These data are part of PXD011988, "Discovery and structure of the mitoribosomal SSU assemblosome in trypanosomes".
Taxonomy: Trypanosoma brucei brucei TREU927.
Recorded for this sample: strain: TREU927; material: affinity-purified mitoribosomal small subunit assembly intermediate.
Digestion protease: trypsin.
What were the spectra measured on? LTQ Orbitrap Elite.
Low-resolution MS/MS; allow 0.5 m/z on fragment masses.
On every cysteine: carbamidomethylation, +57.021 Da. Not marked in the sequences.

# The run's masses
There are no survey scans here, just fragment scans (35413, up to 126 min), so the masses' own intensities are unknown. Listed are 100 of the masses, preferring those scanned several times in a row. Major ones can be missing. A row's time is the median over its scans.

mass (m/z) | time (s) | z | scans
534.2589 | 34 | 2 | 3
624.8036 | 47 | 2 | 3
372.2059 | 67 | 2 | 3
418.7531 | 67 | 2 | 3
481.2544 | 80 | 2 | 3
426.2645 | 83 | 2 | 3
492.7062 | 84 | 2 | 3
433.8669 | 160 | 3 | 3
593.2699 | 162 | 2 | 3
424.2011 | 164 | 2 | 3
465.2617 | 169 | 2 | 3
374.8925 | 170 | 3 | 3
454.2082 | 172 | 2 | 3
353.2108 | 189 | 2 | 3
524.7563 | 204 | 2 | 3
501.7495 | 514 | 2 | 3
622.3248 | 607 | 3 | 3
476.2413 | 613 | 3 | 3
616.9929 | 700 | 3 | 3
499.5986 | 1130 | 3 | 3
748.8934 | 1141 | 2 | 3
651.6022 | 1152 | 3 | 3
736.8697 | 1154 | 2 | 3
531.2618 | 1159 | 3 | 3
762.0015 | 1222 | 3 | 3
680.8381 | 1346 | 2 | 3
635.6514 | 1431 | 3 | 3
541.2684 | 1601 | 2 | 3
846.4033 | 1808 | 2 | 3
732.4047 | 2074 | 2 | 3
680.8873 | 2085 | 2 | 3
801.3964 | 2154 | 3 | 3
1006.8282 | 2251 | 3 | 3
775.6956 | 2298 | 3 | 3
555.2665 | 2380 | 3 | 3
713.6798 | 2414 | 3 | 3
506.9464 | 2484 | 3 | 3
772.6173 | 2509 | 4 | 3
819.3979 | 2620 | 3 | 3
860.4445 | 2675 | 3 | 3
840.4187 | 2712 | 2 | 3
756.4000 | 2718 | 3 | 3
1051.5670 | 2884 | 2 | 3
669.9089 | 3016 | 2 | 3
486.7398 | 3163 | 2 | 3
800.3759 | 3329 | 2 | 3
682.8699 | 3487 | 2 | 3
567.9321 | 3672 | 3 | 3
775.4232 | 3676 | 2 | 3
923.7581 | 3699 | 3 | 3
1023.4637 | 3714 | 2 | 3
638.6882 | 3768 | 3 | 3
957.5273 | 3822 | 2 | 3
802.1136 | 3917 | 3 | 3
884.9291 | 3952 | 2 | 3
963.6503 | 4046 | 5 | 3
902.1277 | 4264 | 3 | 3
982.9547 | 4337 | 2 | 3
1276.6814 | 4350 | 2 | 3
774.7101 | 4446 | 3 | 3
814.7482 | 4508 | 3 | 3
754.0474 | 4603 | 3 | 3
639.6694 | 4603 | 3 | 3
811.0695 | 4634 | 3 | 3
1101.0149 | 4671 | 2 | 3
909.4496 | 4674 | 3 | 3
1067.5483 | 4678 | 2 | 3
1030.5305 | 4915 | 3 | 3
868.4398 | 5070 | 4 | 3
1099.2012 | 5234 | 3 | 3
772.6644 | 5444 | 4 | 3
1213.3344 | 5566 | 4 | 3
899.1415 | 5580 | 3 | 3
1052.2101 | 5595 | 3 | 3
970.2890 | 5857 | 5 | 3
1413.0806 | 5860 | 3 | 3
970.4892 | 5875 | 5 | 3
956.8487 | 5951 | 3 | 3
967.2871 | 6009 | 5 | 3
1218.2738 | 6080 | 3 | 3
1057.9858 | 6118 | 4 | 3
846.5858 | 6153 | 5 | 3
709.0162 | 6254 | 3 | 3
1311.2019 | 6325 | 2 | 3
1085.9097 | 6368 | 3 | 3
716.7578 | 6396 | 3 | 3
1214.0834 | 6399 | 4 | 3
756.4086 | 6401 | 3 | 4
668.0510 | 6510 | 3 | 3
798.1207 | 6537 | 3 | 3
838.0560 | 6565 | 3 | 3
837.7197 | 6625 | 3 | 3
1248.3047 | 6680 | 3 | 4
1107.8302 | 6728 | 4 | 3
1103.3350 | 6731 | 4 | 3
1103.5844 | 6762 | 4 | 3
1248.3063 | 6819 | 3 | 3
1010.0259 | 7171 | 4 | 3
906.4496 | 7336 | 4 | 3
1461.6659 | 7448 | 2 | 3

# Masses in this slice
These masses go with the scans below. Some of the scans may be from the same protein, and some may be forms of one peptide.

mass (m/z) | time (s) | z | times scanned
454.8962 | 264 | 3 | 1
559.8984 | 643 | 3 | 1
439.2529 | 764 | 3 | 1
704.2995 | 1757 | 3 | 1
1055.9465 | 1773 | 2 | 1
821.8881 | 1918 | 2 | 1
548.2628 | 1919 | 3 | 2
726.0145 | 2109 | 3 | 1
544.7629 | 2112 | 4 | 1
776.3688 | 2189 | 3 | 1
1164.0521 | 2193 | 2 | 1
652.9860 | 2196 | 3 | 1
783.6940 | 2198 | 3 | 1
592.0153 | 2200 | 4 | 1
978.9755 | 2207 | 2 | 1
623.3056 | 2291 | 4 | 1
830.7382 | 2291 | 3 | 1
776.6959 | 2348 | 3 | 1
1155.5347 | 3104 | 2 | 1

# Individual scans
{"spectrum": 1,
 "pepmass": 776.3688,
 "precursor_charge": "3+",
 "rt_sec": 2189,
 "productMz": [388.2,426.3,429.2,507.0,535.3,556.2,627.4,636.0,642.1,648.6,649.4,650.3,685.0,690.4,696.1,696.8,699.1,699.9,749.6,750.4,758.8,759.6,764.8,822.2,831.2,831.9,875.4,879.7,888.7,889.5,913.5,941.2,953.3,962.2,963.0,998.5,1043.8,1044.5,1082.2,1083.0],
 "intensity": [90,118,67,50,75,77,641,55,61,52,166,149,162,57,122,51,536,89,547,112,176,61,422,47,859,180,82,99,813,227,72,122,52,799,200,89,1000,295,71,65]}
Identified fragments: 388.2: b3-NH3, 429.2: y4, 535.3: b4-NH3, 556.2: y11++, 649.4: b5-H2O, 685.0: b12-H2O++, 696.1: y19+++, 699.1: y14++, 749.6: y15++, 831.2: y16++, 888.7: y17++, 913.5: b7-H2O, 941.2: y9 or b17-H2O++, 962.2: y18++, 998.5: y10 or b18++, 1043.8: y19++, 1082.2: b20-H2O++
Proposed sequence: QLYFDYTPSTLGSSSHNPNAK
Chance of being right: 99%
Source protein: Uncharacterized protein (Tb06.4M18.330, Q584U8)

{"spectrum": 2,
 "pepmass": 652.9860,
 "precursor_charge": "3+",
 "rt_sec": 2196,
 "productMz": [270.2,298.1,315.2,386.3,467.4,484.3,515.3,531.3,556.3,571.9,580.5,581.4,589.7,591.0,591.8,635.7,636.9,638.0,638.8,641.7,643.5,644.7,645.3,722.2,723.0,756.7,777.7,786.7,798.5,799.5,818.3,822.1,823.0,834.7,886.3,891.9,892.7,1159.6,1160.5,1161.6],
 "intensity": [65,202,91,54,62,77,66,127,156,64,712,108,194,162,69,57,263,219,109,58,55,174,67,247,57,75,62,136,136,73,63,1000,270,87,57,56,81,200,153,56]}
Identified fragments: 298.1: b2-NH3, 315.2: b2, 386.3: b3, 467.4: y7++, 515.3: b4, 556.3: y4, 580.5: y9++, 636.9: y10++, 722.2: y12++, 786.7: y13++, 798.5: b7, 799.5: b7 isotope, 818.3: y6, 822.1: y14++, 834.7: b14++, 886.3: y15++, 891.9: b15++, 1159.6: y9, 1160.5: y9 isotope
Proposed sequence: WKAEGLLPEDYVHEDR
Chance of being right: 99%
Source protein: Uncharacterized protein (Tb06.4M18.330, Q584U8)

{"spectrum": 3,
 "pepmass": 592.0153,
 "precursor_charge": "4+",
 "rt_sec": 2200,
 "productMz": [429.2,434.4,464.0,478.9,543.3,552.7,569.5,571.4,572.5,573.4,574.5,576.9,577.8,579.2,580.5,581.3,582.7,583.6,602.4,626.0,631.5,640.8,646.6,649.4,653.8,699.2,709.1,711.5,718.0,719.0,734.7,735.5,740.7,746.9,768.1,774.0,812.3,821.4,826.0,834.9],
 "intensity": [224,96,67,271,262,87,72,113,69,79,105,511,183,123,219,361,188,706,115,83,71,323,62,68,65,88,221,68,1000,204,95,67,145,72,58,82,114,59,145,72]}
Identified fragments: none
Proposed sequence: no peptide assigned

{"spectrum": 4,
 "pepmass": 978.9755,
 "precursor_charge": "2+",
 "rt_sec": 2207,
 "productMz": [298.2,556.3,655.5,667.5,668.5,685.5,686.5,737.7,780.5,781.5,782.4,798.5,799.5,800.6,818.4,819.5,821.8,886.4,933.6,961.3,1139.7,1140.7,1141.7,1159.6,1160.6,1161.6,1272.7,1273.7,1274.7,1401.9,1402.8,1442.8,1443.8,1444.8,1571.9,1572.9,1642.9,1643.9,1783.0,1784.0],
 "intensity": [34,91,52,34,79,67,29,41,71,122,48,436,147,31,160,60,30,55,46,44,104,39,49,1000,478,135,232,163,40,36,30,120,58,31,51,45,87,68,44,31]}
The same neutral mass as scan 2, in a different charge state and at about the same time. Shared peaks include scan 2's b7, y4, y6 and y9.
Identified fragments: 298.2: b2-NH3, 556.3: y4, 655.5: y5, 667.5: b6-H2O, 668.5: b6-NH3, 685.5: b6, 686.5: b6 isotope, 780.5: b7-H2O, 781.5: b7-NH3, 782.4: b7-NH3 isotope, 798.5: b7, 799.5: b7 isotope, 818.4: y6, 819.5: y6 isotope, 933.6: y7, 1139.7: b10, 1140.7: b10 isotope, 1141.7: y9-H2O, 1159.6: y9, 1160.6: y9 isotope, 1272.7: y10, 1273.7: y10 isotope, 1401.9: b12, 1402.8: b12 isotope, 1442.8: y12, 1443.8: y12 isotope, 1571.9: y13, 1572.9: y13 isotope, 1642.9: y14, 1643.9: y14 isotope, 1783.0: b15, 1784.0: b15 isotope
Proposed sequence: WKAEGLLPEDYVHEDR
Chance of being right: 99%
Source protein: Uncharacterized protein (Tb06.4M18.330, Q584U8)

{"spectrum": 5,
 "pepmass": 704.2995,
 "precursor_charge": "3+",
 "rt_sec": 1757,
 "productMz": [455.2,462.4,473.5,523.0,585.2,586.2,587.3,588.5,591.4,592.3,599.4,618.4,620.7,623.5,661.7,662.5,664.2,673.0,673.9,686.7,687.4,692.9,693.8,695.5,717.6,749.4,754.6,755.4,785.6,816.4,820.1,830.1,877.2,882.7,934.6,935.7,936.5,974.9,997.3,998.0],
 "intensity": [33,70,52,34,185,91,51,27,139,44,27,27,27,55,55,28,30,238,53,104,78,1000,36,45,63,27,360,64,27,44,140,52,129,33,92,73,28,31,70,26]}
Identified fragments: 455.2: b4-H2O, 462.4: y4, 585.2: y13+++, 591.4: y9++, 599.4: y5, 673.0: y10++, 754.6: y11++, 820.1: y12++, 877.2: y13++, 934.6: y14++
Proposed sequence: ENDNMYYHVCWHSSIR
Chance of being right: 99%
Source protein: Uncharacterized protein (Tb06.4M18.330, Q584U8)

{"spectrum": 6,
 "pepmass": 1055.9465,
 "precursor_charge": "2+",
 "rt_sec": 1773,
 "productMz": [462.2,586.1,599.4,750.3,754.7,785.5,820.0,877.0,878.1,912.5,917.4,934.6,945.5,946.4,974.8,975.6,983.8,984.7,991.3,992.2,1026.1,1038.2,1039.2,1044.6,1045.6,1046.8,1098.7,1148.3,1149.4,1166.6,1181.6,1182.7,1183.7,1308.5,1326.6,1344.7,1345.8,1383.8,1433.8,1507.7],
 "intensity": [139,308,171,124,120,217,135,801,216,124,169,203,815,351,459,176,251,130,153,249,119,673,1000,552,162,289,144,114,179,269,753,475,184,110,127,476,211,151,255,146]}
Same neutral mass as scan 5, in a different charge state and at about the same time. The peaks in common include that scan's y4, y5, y11++, y12++, y13++ and y14++.
Identified fragments: 462.2: y4, 599.4: y5, 750.3: b6-NH3, 754.7: y11++, 785.5: y6, 820.0: y12++, 877.0: y13++, 912.5: b14++ or b7-H2O, 934.6: y14++, 945.5: y7, 946.4: y7 isotope, 1044.6: y8, 1045.6: y8 isotope, 1046.8: parent-H2O++, 1166.6: b9, 1181.6: y9, 1182.7: y9 isotope, 1308.5: b10-H2O, 1326.6: b10 or y10-H2O, 1344.7: y10, 1345.8: y10 isotope, 1507.7: y11
Proposed sequence: ENDNMYYHVCWHSSIR
Chance of being right: 99%
Source protein: Uncharacterized protein (Tb06.4M18.330, Q584U8)

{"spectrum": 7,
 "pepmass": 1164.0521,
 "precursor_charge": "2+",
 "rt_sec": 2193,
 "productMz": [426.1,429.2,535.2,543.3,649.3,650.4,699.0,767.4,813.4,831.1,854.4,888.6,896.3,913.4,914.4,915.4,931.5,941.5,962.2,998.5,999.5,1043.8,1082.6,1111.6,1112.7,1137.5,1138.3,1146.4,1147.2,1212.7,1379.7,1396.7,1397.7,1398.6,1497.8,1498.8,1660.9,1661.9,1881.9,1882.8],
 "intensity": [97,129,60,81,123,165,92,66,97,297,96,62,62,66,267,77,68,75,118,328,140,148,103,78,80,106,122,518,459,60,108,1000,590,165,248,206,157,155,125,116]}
Same neutral mass as scan 1, at another charge and at about the same time. Recurring here: that scan's y4, y14++, y16++, y17++, y18++ and y19++.
Identified fragments: 429.2: y4, 535.2: b4-NH3, 543.3: y5, 649.3: b5-H2O, 650.4: b5-NH3 or y13++, 699.0: y14++, 767.4: y7, 813.4: b6-NH3, 831.1: y16++, 854.4: y8, 888.6: y17++, 913.4: b7-H2O, 914.4: b7-NH3, 915.4: b7-NH3 isotope, 931.5: b7, 941.5: y9, 962.2: y18++, 998.5: y10, 999.5: y10 isotope, 1043.8: y19++, 1111.6: y11, 1212.7: y12, 1379.7: y14-NH3, 1396.7: y14, 1397.7: y14 isotope, 1497.8: y15, 1498.8: y15 isotope, 1660.9: y16, 1661.9: y16 isotope, 1881.9: b17-NH3, 1882.8: b17-NH3 isotope
Proposed sequence: QLYFDYTPSTLGSSSHNPNAK
Chance of being right: 99%
Source protein: Uncharacterized protein (Tb06.4M18.330, Q584U8)

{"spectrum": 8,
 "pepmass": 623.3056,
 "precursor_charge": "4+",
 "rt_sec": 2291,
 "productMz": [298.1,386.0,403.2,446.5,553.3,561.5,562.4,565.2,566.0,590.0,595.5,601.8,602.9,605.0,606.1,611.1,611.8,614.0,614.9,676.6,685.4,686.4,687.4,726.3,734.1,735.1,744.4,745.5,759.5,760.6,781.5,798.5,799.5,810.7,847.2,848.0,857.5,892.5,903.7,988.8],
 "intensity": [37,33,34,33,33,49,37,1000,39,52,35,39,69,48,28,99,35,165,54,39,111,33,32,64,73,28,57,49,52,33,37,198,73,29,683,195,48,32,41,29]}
Against scan 2, this peptide measures about 533.26 Da heavier. Shifted by that mass, divided by the ion's charge: that scan's y9++ to 847.2 (y13++ here), y10++ to 903.7 (y14++ here), y12++ to 988.8 (y16++ here).
Identified fragments: 298.1: b2-NH3, 565.2: y13+++, 676.6: y10++, 685.4: b6, 686.4: b6 isotope, 798.5: b7 or y12++, 847.2: y13++, 903.7: y14++, 988.8: y16++
Proposed sequence: WKAEGLLPEDYVHEDRVYDR
Chance of being right: 90%
Source protein: Uncharacterized protein (Tb06.4M18.330, Q584U8)

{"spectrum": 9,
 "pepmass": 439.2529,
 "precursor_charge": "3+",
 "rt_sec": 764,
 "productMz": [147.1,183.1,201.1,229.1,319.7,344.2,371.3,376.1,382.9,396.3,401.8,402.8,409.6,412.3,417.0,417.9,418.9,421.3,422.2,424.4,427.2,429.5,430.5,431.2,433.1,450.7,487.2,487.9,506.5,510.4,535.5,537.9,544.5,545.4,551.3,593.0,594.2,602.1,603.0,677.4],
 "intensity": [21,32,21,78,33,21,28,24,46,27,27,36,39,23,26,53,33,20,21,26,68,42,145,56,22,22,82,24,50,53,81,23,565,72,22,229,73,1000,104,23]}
Identified fragments: 147.1: y1, 201.1: a2, 229.1: b2, 344.2: b3, 430.5: y7++, 487.2: y8++, 535.5: y9-H2O++, 544.5: y9++, 593.0: y10-H2O++, 602.1: y10++
Proposed sequence: IDDIVKDKIEK
Chance of being right: 99%
Source protein: Uncharacterized protein (Tb06.4M18.330, Q584U8)

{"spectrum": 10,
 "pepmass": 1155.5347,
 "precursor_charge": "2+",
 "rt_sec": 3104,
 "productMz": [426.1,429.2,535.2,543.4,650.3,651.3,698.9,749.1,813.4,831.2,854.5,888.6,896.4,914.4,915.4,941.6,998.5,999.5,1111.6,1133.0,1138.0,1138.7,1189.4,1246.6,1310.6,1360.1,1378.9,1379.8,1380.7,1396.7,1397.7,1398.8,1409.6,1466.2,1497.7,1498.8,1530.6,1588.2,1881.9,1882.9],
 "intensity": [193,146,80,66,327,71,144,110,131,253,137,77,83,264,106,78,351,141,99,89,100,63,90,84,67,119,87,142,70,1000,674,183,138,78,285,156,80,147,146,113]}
Against scan 1, this peptide measures about 17.03 Da lighter. Shared peaks include scan 1's y4, y14++, y16++ and y17++.
Identified fragments: 429.2: y4, 535.2: b4, 543.4: y5, 650.3: b5, 651.3: b5 isotope, 698.9: y14++, 813.4: b6, 831.2: y16++, 854.5: y8, 888.6: y17++, 896.4: b7-H2O, 914.4: b7, 915.4: b7 isotope, 998.5: y10, 999.5: y10 isotope, 1111.6: y11, 1379.8: y14-NH3, 1380.7: y14-NH3 isotope, 1396.7: y14, 1397.7: y14 isotope, 1497.7: y15, 1498.8: y15 isotope, 1881.9: b17, 1882.9: b17 isotope
Proposed sequence: [Gln->pyro-Glu]-QLYFDYTPSTLGSSSHNPNAK
Chance of being right: 99%
Source protein: Uncharacterized protein (Tb06.4M18.330, Q584U8)

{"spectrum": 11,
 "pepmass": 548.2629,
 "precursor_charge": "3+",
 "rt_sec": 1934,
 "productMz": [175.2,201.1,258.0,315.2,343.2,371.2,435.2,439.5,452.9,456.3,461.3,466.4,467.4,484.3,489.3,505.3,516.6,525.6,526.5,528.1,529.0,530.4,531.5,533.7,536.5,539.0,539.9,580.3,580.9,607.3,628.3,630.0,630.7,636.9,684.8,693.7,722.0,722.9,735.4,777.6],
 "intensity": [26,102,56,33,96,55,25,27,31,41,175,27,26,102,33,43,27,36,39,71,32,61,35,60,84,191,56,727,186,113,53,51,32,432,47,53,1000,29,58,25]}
Against scan 2, the neutral mass is about 314.17 Da lighter. Shared peaks include that scan's y9++, y10++ and y12++. Moved by the same mass: that scan's b4 to 201.1 (b2 here), b7 to 484.3 (b5 here).
Identified fragments: 175.2: y1, 201.1: b2, 258.0: b3, 343.2: a4, 371.2: b4, 466.4: b5-H2O, 484.3: b5, 580.3: y9++, 636.9: y10++, 722.0: y12++
Proposed sequence: AEGLLPEDYVHEDR
Chance of being right: 99%
Source protein: Uncharacterized protein (Tb06.4M18.330, Q584U8)

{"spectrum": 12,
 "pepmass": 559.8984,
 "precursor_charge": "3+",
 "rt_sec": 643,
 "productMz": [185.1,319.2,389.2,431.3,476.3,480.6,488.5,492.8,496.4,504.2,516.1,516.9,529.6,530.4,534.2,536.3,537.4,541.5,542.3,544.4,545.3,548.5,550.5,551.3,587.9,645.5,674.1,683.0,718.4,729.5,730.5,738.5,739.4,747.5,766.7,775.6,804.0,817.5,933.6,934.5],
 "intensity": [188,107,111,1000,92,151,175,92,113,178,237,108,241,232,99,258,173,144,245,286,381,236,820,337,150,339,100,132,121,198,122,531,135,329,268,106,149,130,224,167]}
Identified fragments: none
Proposed sequence: no peptide assigned

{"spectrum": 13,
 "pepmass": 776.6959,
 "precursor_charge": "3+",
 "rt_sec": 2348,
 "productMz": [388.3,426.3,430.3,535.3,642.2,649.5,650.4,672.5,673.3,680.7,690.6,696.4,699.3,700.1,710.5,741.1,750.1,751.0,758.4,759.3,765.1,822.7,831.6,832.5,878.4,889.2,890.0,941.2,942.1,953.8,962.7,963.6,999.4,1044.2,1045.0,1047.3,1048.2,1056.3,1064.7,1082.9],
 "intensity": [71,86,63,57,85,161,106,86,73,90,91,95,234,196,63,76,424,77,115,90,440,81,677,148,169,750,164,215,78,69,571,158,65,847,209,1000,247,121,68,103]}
Compared with scan 1, this peptide measures about 0.98 Da heavier. Shared peaks include scan 1's y14++, y15++, y16++, y18++, y19++ and y19+++.
Identified fragments: 388.3: b3-NH3, 430.3: y4, 535.3: b4-NH3, 696.4: y19+++, 699.3: y14++, 750.1: y15++, 831.6: y16++, 889.2: y17++, 962.7: y18++, 999.4: y10, 1044.2: y19++, 1047.3: b19-H2O++, 1056.3: b19++
Proposed sequence: QLYFDYTPSTLGSSSHNPN[Deamidated]AK
Chance of being right: 70%
Not ruled out: QLYFDYTPSTLGSSSHN[Deamidated]PNAK (confidence 20%)
Too few site-determining ions to place the modification firmly.
Source protein: Uncharacterized protein (Tb06.4M18.330, Q584U8)

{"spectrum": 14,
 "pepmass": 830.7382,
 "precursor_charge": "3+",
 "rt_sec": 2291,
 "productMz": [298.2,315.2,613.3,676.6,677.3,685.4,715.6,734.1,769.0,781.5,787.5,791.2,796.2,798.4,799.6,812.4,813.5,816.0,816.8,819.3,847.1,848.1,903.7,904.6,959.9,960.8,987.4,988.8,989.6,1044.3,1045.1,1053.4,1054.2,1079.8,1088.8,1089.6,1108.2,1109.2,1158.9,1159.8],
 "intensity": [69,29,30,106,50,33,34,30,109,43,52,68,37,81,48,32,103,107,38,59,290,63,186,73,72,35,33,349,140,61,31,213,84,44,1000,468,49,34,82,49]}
Same neutral mass as scan 8, in a different charge state and at about the same time. The peaks in common include that scan's b6, y10++, y13++, y14++ and y16++.
Identified fragments: 298.2: b2-NH3, 315.2: b2, 676.6: y10++, 685.4: b6, 734.1: y11++, 769.0: y19+++, 781.5: b7-NH3, 798.4: b7 or y12++, 847.1: y13++, 903.7: y14++, 959.9: y15++, 988.8: y16++, 1053.4: y17++, 1088.8: y18++, 1158.9: b19++
Proposed sequence: WKAEGLLPEDYVHEDRVYDR
Chance of being right: 99%
Source protein: Uncharacterized protein (Tb06.4M18.330, Q584U8)

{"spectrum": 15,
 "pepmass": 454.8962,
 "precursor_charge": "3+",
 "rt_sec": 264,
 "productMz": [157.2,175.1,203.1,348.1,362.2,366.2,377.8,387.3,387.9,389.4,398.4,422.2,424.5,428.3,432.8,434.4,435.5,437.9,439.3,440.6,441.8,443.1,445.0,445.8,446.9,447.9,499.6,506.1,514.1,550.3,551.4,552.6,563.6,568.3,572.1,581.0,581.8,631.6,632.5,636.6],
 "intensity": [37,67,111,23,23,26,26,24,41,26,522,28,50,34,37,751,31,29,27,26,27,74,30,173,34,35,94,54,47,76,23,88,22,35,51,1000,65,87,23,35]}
Identified fragments: 175.1: a2, 203.1: b2, 348.1: b3-H2O, 366.2: b3, 398.4: y8++, 499.6: y10++, 550.3: b5-H2O, 551.4: b5-H2O isotope, 568.3: b5, 581.0: y11++, 631.6: y12++
Proposed sequence: TTYSDLRGHGAGK
Chance of being right: 90%
Source protein: Uncharacterized protein (Tb06.4M18.330, Q584U8)

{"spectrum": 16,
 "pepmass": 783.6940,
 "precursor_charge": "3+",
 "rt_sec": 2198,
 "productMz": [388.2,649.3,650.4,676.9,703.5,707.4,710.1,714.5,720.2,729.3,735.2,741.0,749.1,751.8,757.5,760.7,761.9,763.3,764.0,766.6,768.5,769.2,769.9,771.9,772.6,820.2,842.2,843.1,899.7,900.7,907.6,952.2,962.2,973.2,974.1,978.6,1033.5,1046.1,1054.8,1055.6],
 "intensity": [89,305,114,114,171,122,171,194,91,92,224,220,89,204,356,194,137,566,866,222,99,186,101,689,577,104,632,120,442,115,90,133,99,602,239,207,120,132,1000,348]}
Identified fragments: none
Proposed sequence: unknown

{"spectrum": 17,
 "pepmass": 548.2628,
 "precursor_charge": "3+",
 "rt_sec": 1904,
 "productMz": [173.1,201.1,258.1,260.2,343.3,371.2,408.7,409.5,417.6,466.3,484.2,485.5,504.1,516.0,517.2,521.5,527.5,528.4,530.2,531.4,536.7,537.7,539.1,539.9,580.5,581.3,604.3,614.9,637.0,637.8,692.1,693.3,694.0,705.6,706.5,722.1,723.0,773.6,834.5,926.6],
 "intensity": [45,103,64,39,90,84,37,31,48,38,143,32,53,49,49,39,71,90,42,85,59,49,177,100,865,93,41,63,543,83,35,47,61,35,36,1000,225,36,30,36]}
Same precursor as scan 11 and at about the same time. Recurring here: scan 11's b2, b3, b4, b5, y9++, y10++ and y12++.
Identified fragments: 173.1: a2, 201.1: b2, 258.1: b3, 343.3: a4, 371.2: b4, 466.3: b5-H2O, 484.2: b5, 580.5: y9++, 637.0: y10++, 693.3: y11++, 722.1: y12++
Proposed sequence: AEGLLPEDYVHEDR
Chance of being right: 90%
Source protein: Uncharacterized protein (Tb06.4M18.330, Q584U8)

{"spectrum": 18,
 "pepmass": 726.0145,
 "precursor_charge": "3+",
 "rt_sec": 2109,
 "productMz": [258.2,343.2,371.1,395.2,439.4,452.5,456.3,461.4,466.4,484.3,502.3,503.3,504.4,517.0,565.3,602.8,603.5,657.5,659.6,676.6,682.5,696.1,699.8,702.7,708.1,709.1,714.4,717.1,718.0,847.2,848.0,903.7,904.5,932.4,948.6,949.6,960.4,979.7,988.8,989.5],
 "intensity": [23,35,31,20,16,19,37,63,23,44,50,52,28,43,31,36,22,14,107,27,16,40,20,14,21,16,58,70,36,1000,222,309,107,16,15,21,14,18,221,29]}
Compared with scan 14, the neutral mass is about 314.17 Da lighter. The peaks in common include that scan's y10++, y13++, y14++ and y16++. Shifted by that mass: that scan's b6 to 371.1 (b4 here).
Identified fragments: 258.2: b3, 343.2: a4, 371.1: b4, 456.3: a5, 466.4: b5-H2O, 484.3: b5, 659.6: y16+++, 676.6: y10++, 847.2: y13++, 903.7: y14++, 988.8: y16++
Proposed sequence: AEGLLPEDYVHEDRVYDR
Chance of being right: 90%
Source protein: Uncharacterized protein (Tb06.4M18.330, Q584U8)

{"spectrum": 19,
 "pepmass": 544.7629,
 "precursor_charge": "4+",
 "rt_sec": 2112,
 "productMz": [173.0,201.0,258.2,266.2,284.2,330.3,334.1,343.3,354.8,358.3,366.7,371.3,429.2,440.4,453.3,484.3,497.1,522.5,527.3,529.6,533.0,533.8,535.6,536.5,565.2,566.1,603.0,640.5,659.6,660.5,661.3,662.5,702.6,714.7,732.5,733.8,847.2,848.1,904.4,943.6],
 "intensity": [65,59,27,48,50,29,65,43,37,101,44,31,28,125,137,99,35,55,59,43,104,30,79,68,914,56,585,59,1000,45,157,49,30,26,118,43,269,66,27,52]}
The same neutral mass as scan 18, at another charge and at about the same time. Recurring here: scan 18's b3, b4, b5, y13++ and y16+++.
Identified fragments: 173.0: a2, 201.0: b2, 258.2: b3, 354.8: y5++, 371.3: b4, 453.3: y3, 484.3: b5, 533.0: y12+++, 565.2: y13+++, 603.0: y14+++, 659.6: y16+++, 733.8: y11++, 847.2: y13++
Proposed sequence: AEGLLPEDYVHEDRVYDR
Chance of being right: 99%
Source protein: Uncharacterized protein (Tb06.4M18.330, Q584U8)

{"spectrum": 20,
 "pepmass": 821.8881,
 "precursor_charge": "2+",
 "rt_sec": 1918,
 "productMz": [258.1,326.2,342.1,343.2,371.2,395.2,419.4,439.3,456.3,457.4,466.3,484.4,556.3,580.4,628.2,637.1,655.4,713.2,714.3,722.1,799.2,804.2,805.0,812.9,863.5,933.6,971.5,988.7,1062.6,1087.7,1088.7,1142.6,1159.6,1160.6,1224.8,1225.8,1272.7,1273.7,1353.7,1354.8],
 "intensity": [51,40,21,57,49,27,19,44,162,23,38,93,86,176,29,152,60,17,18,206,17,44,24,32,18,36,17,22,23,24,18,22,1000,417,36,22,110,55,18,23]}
Same neutral mass as scan 17, in a different charge state and at about the same time. Shared peaks include that scan's b3, b4, b5, y9++, y10++ and y12++.
Identified fragments: 258.1: b3, 343.2: a4, 371.2: b4, 419.4: y3, 456.3: a5, 466.3: b5-H2O, 484.4: b5, 556.3: y4, 580.4: y9++, 637.1: y10++, 655.4: y5, 722.1: y12++, 933.6: y7, 988.7: b9, 1062.6: y8, 1087.7: b10, 1088.7: b10 isotope, 1142.6: y9-NH3, 1159.6: y9, 1160.6: y9 isotope, 1224.8: b11, 1225.8: b11 isotope, 1272.7: y10, 1273.7: y10 isotope, 1353.7: b12
Proposed sequence: AEGLLPEDYVHEDR
Chance of being right: 99%
Source protein: Uncharacterized protein (Tb06.4M18.330, Q584U8)

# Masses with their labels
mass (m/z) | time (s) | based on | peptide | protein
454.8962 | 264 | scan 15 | TTYSDLRGHGAGK | Tb06.4M18.330
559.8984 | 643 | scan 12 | unknown | -
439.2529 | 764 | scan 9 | IDDIVKDKIEK | Tb06.4M18.330
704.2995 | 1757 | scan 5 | ENDNMYYHVCWHSSIR | Tb06.4M18.330
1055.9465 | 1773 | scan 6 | ENDNMYYHVCWHSSIR | Tb06.4M18.330
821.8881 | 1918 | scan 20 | AEGLLPEDYVHEDR | Tb06.4M18.330
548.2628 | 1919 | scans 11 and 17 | AEGLLPEDYVHEDR | Tb06.4M18.330
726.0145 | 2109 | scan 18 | AEGLLPEDYVHEDRVYDR | Tb06.4M18.330
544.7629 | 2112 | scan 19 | AEGLLPEDYVHEDRVYDR | Tb06.4M18.330
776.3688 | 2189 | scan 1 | QLYFDYTPSTLGSSSHNPNAK | Tb06.4M18.330
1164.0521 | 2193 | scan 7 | QLYFDYTPSTLGSSSHNPNAK | Tb06.4M18.330
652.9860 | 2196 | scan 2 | WKAEGLLPEDYVHEDR | Tb06.4M18.330
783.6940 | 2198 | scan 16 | unknown | -
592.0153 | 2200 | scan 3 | unknown | -
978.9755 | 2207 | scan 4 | WKAEGLLPEDYVHEDR | Tb06.4M18.330
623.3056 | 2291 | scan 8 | WKAEGLLPEDYVHEDRVYDR | Tb06.4M18.330
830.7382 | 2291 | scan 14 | WKAEGLLPEDYVHEDRVYDR | Tb06.4M18.330
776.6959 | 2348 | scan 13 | QLYFDYTPSTLGSSSHNPN[Deamidated]AK (site uncertain) | Tb06.4M18.330
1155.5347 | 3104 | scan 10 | [Gln->pyro-Glu]-QLYFDYTPSTLGSSSHNPNAK | Tb06.4M18.330

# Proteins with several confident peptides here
- Scans 1, 2, 4, 5, 6, 7, 8, 9, 10, 11, 13, 14, 15, 17, 18, 19 and 20: 8 peptides of Uncharacterized protein (Tb06.4M18.330, Q584U8). These scans cover residues 271-283, 290-305 and 314-365 of its 396 residues.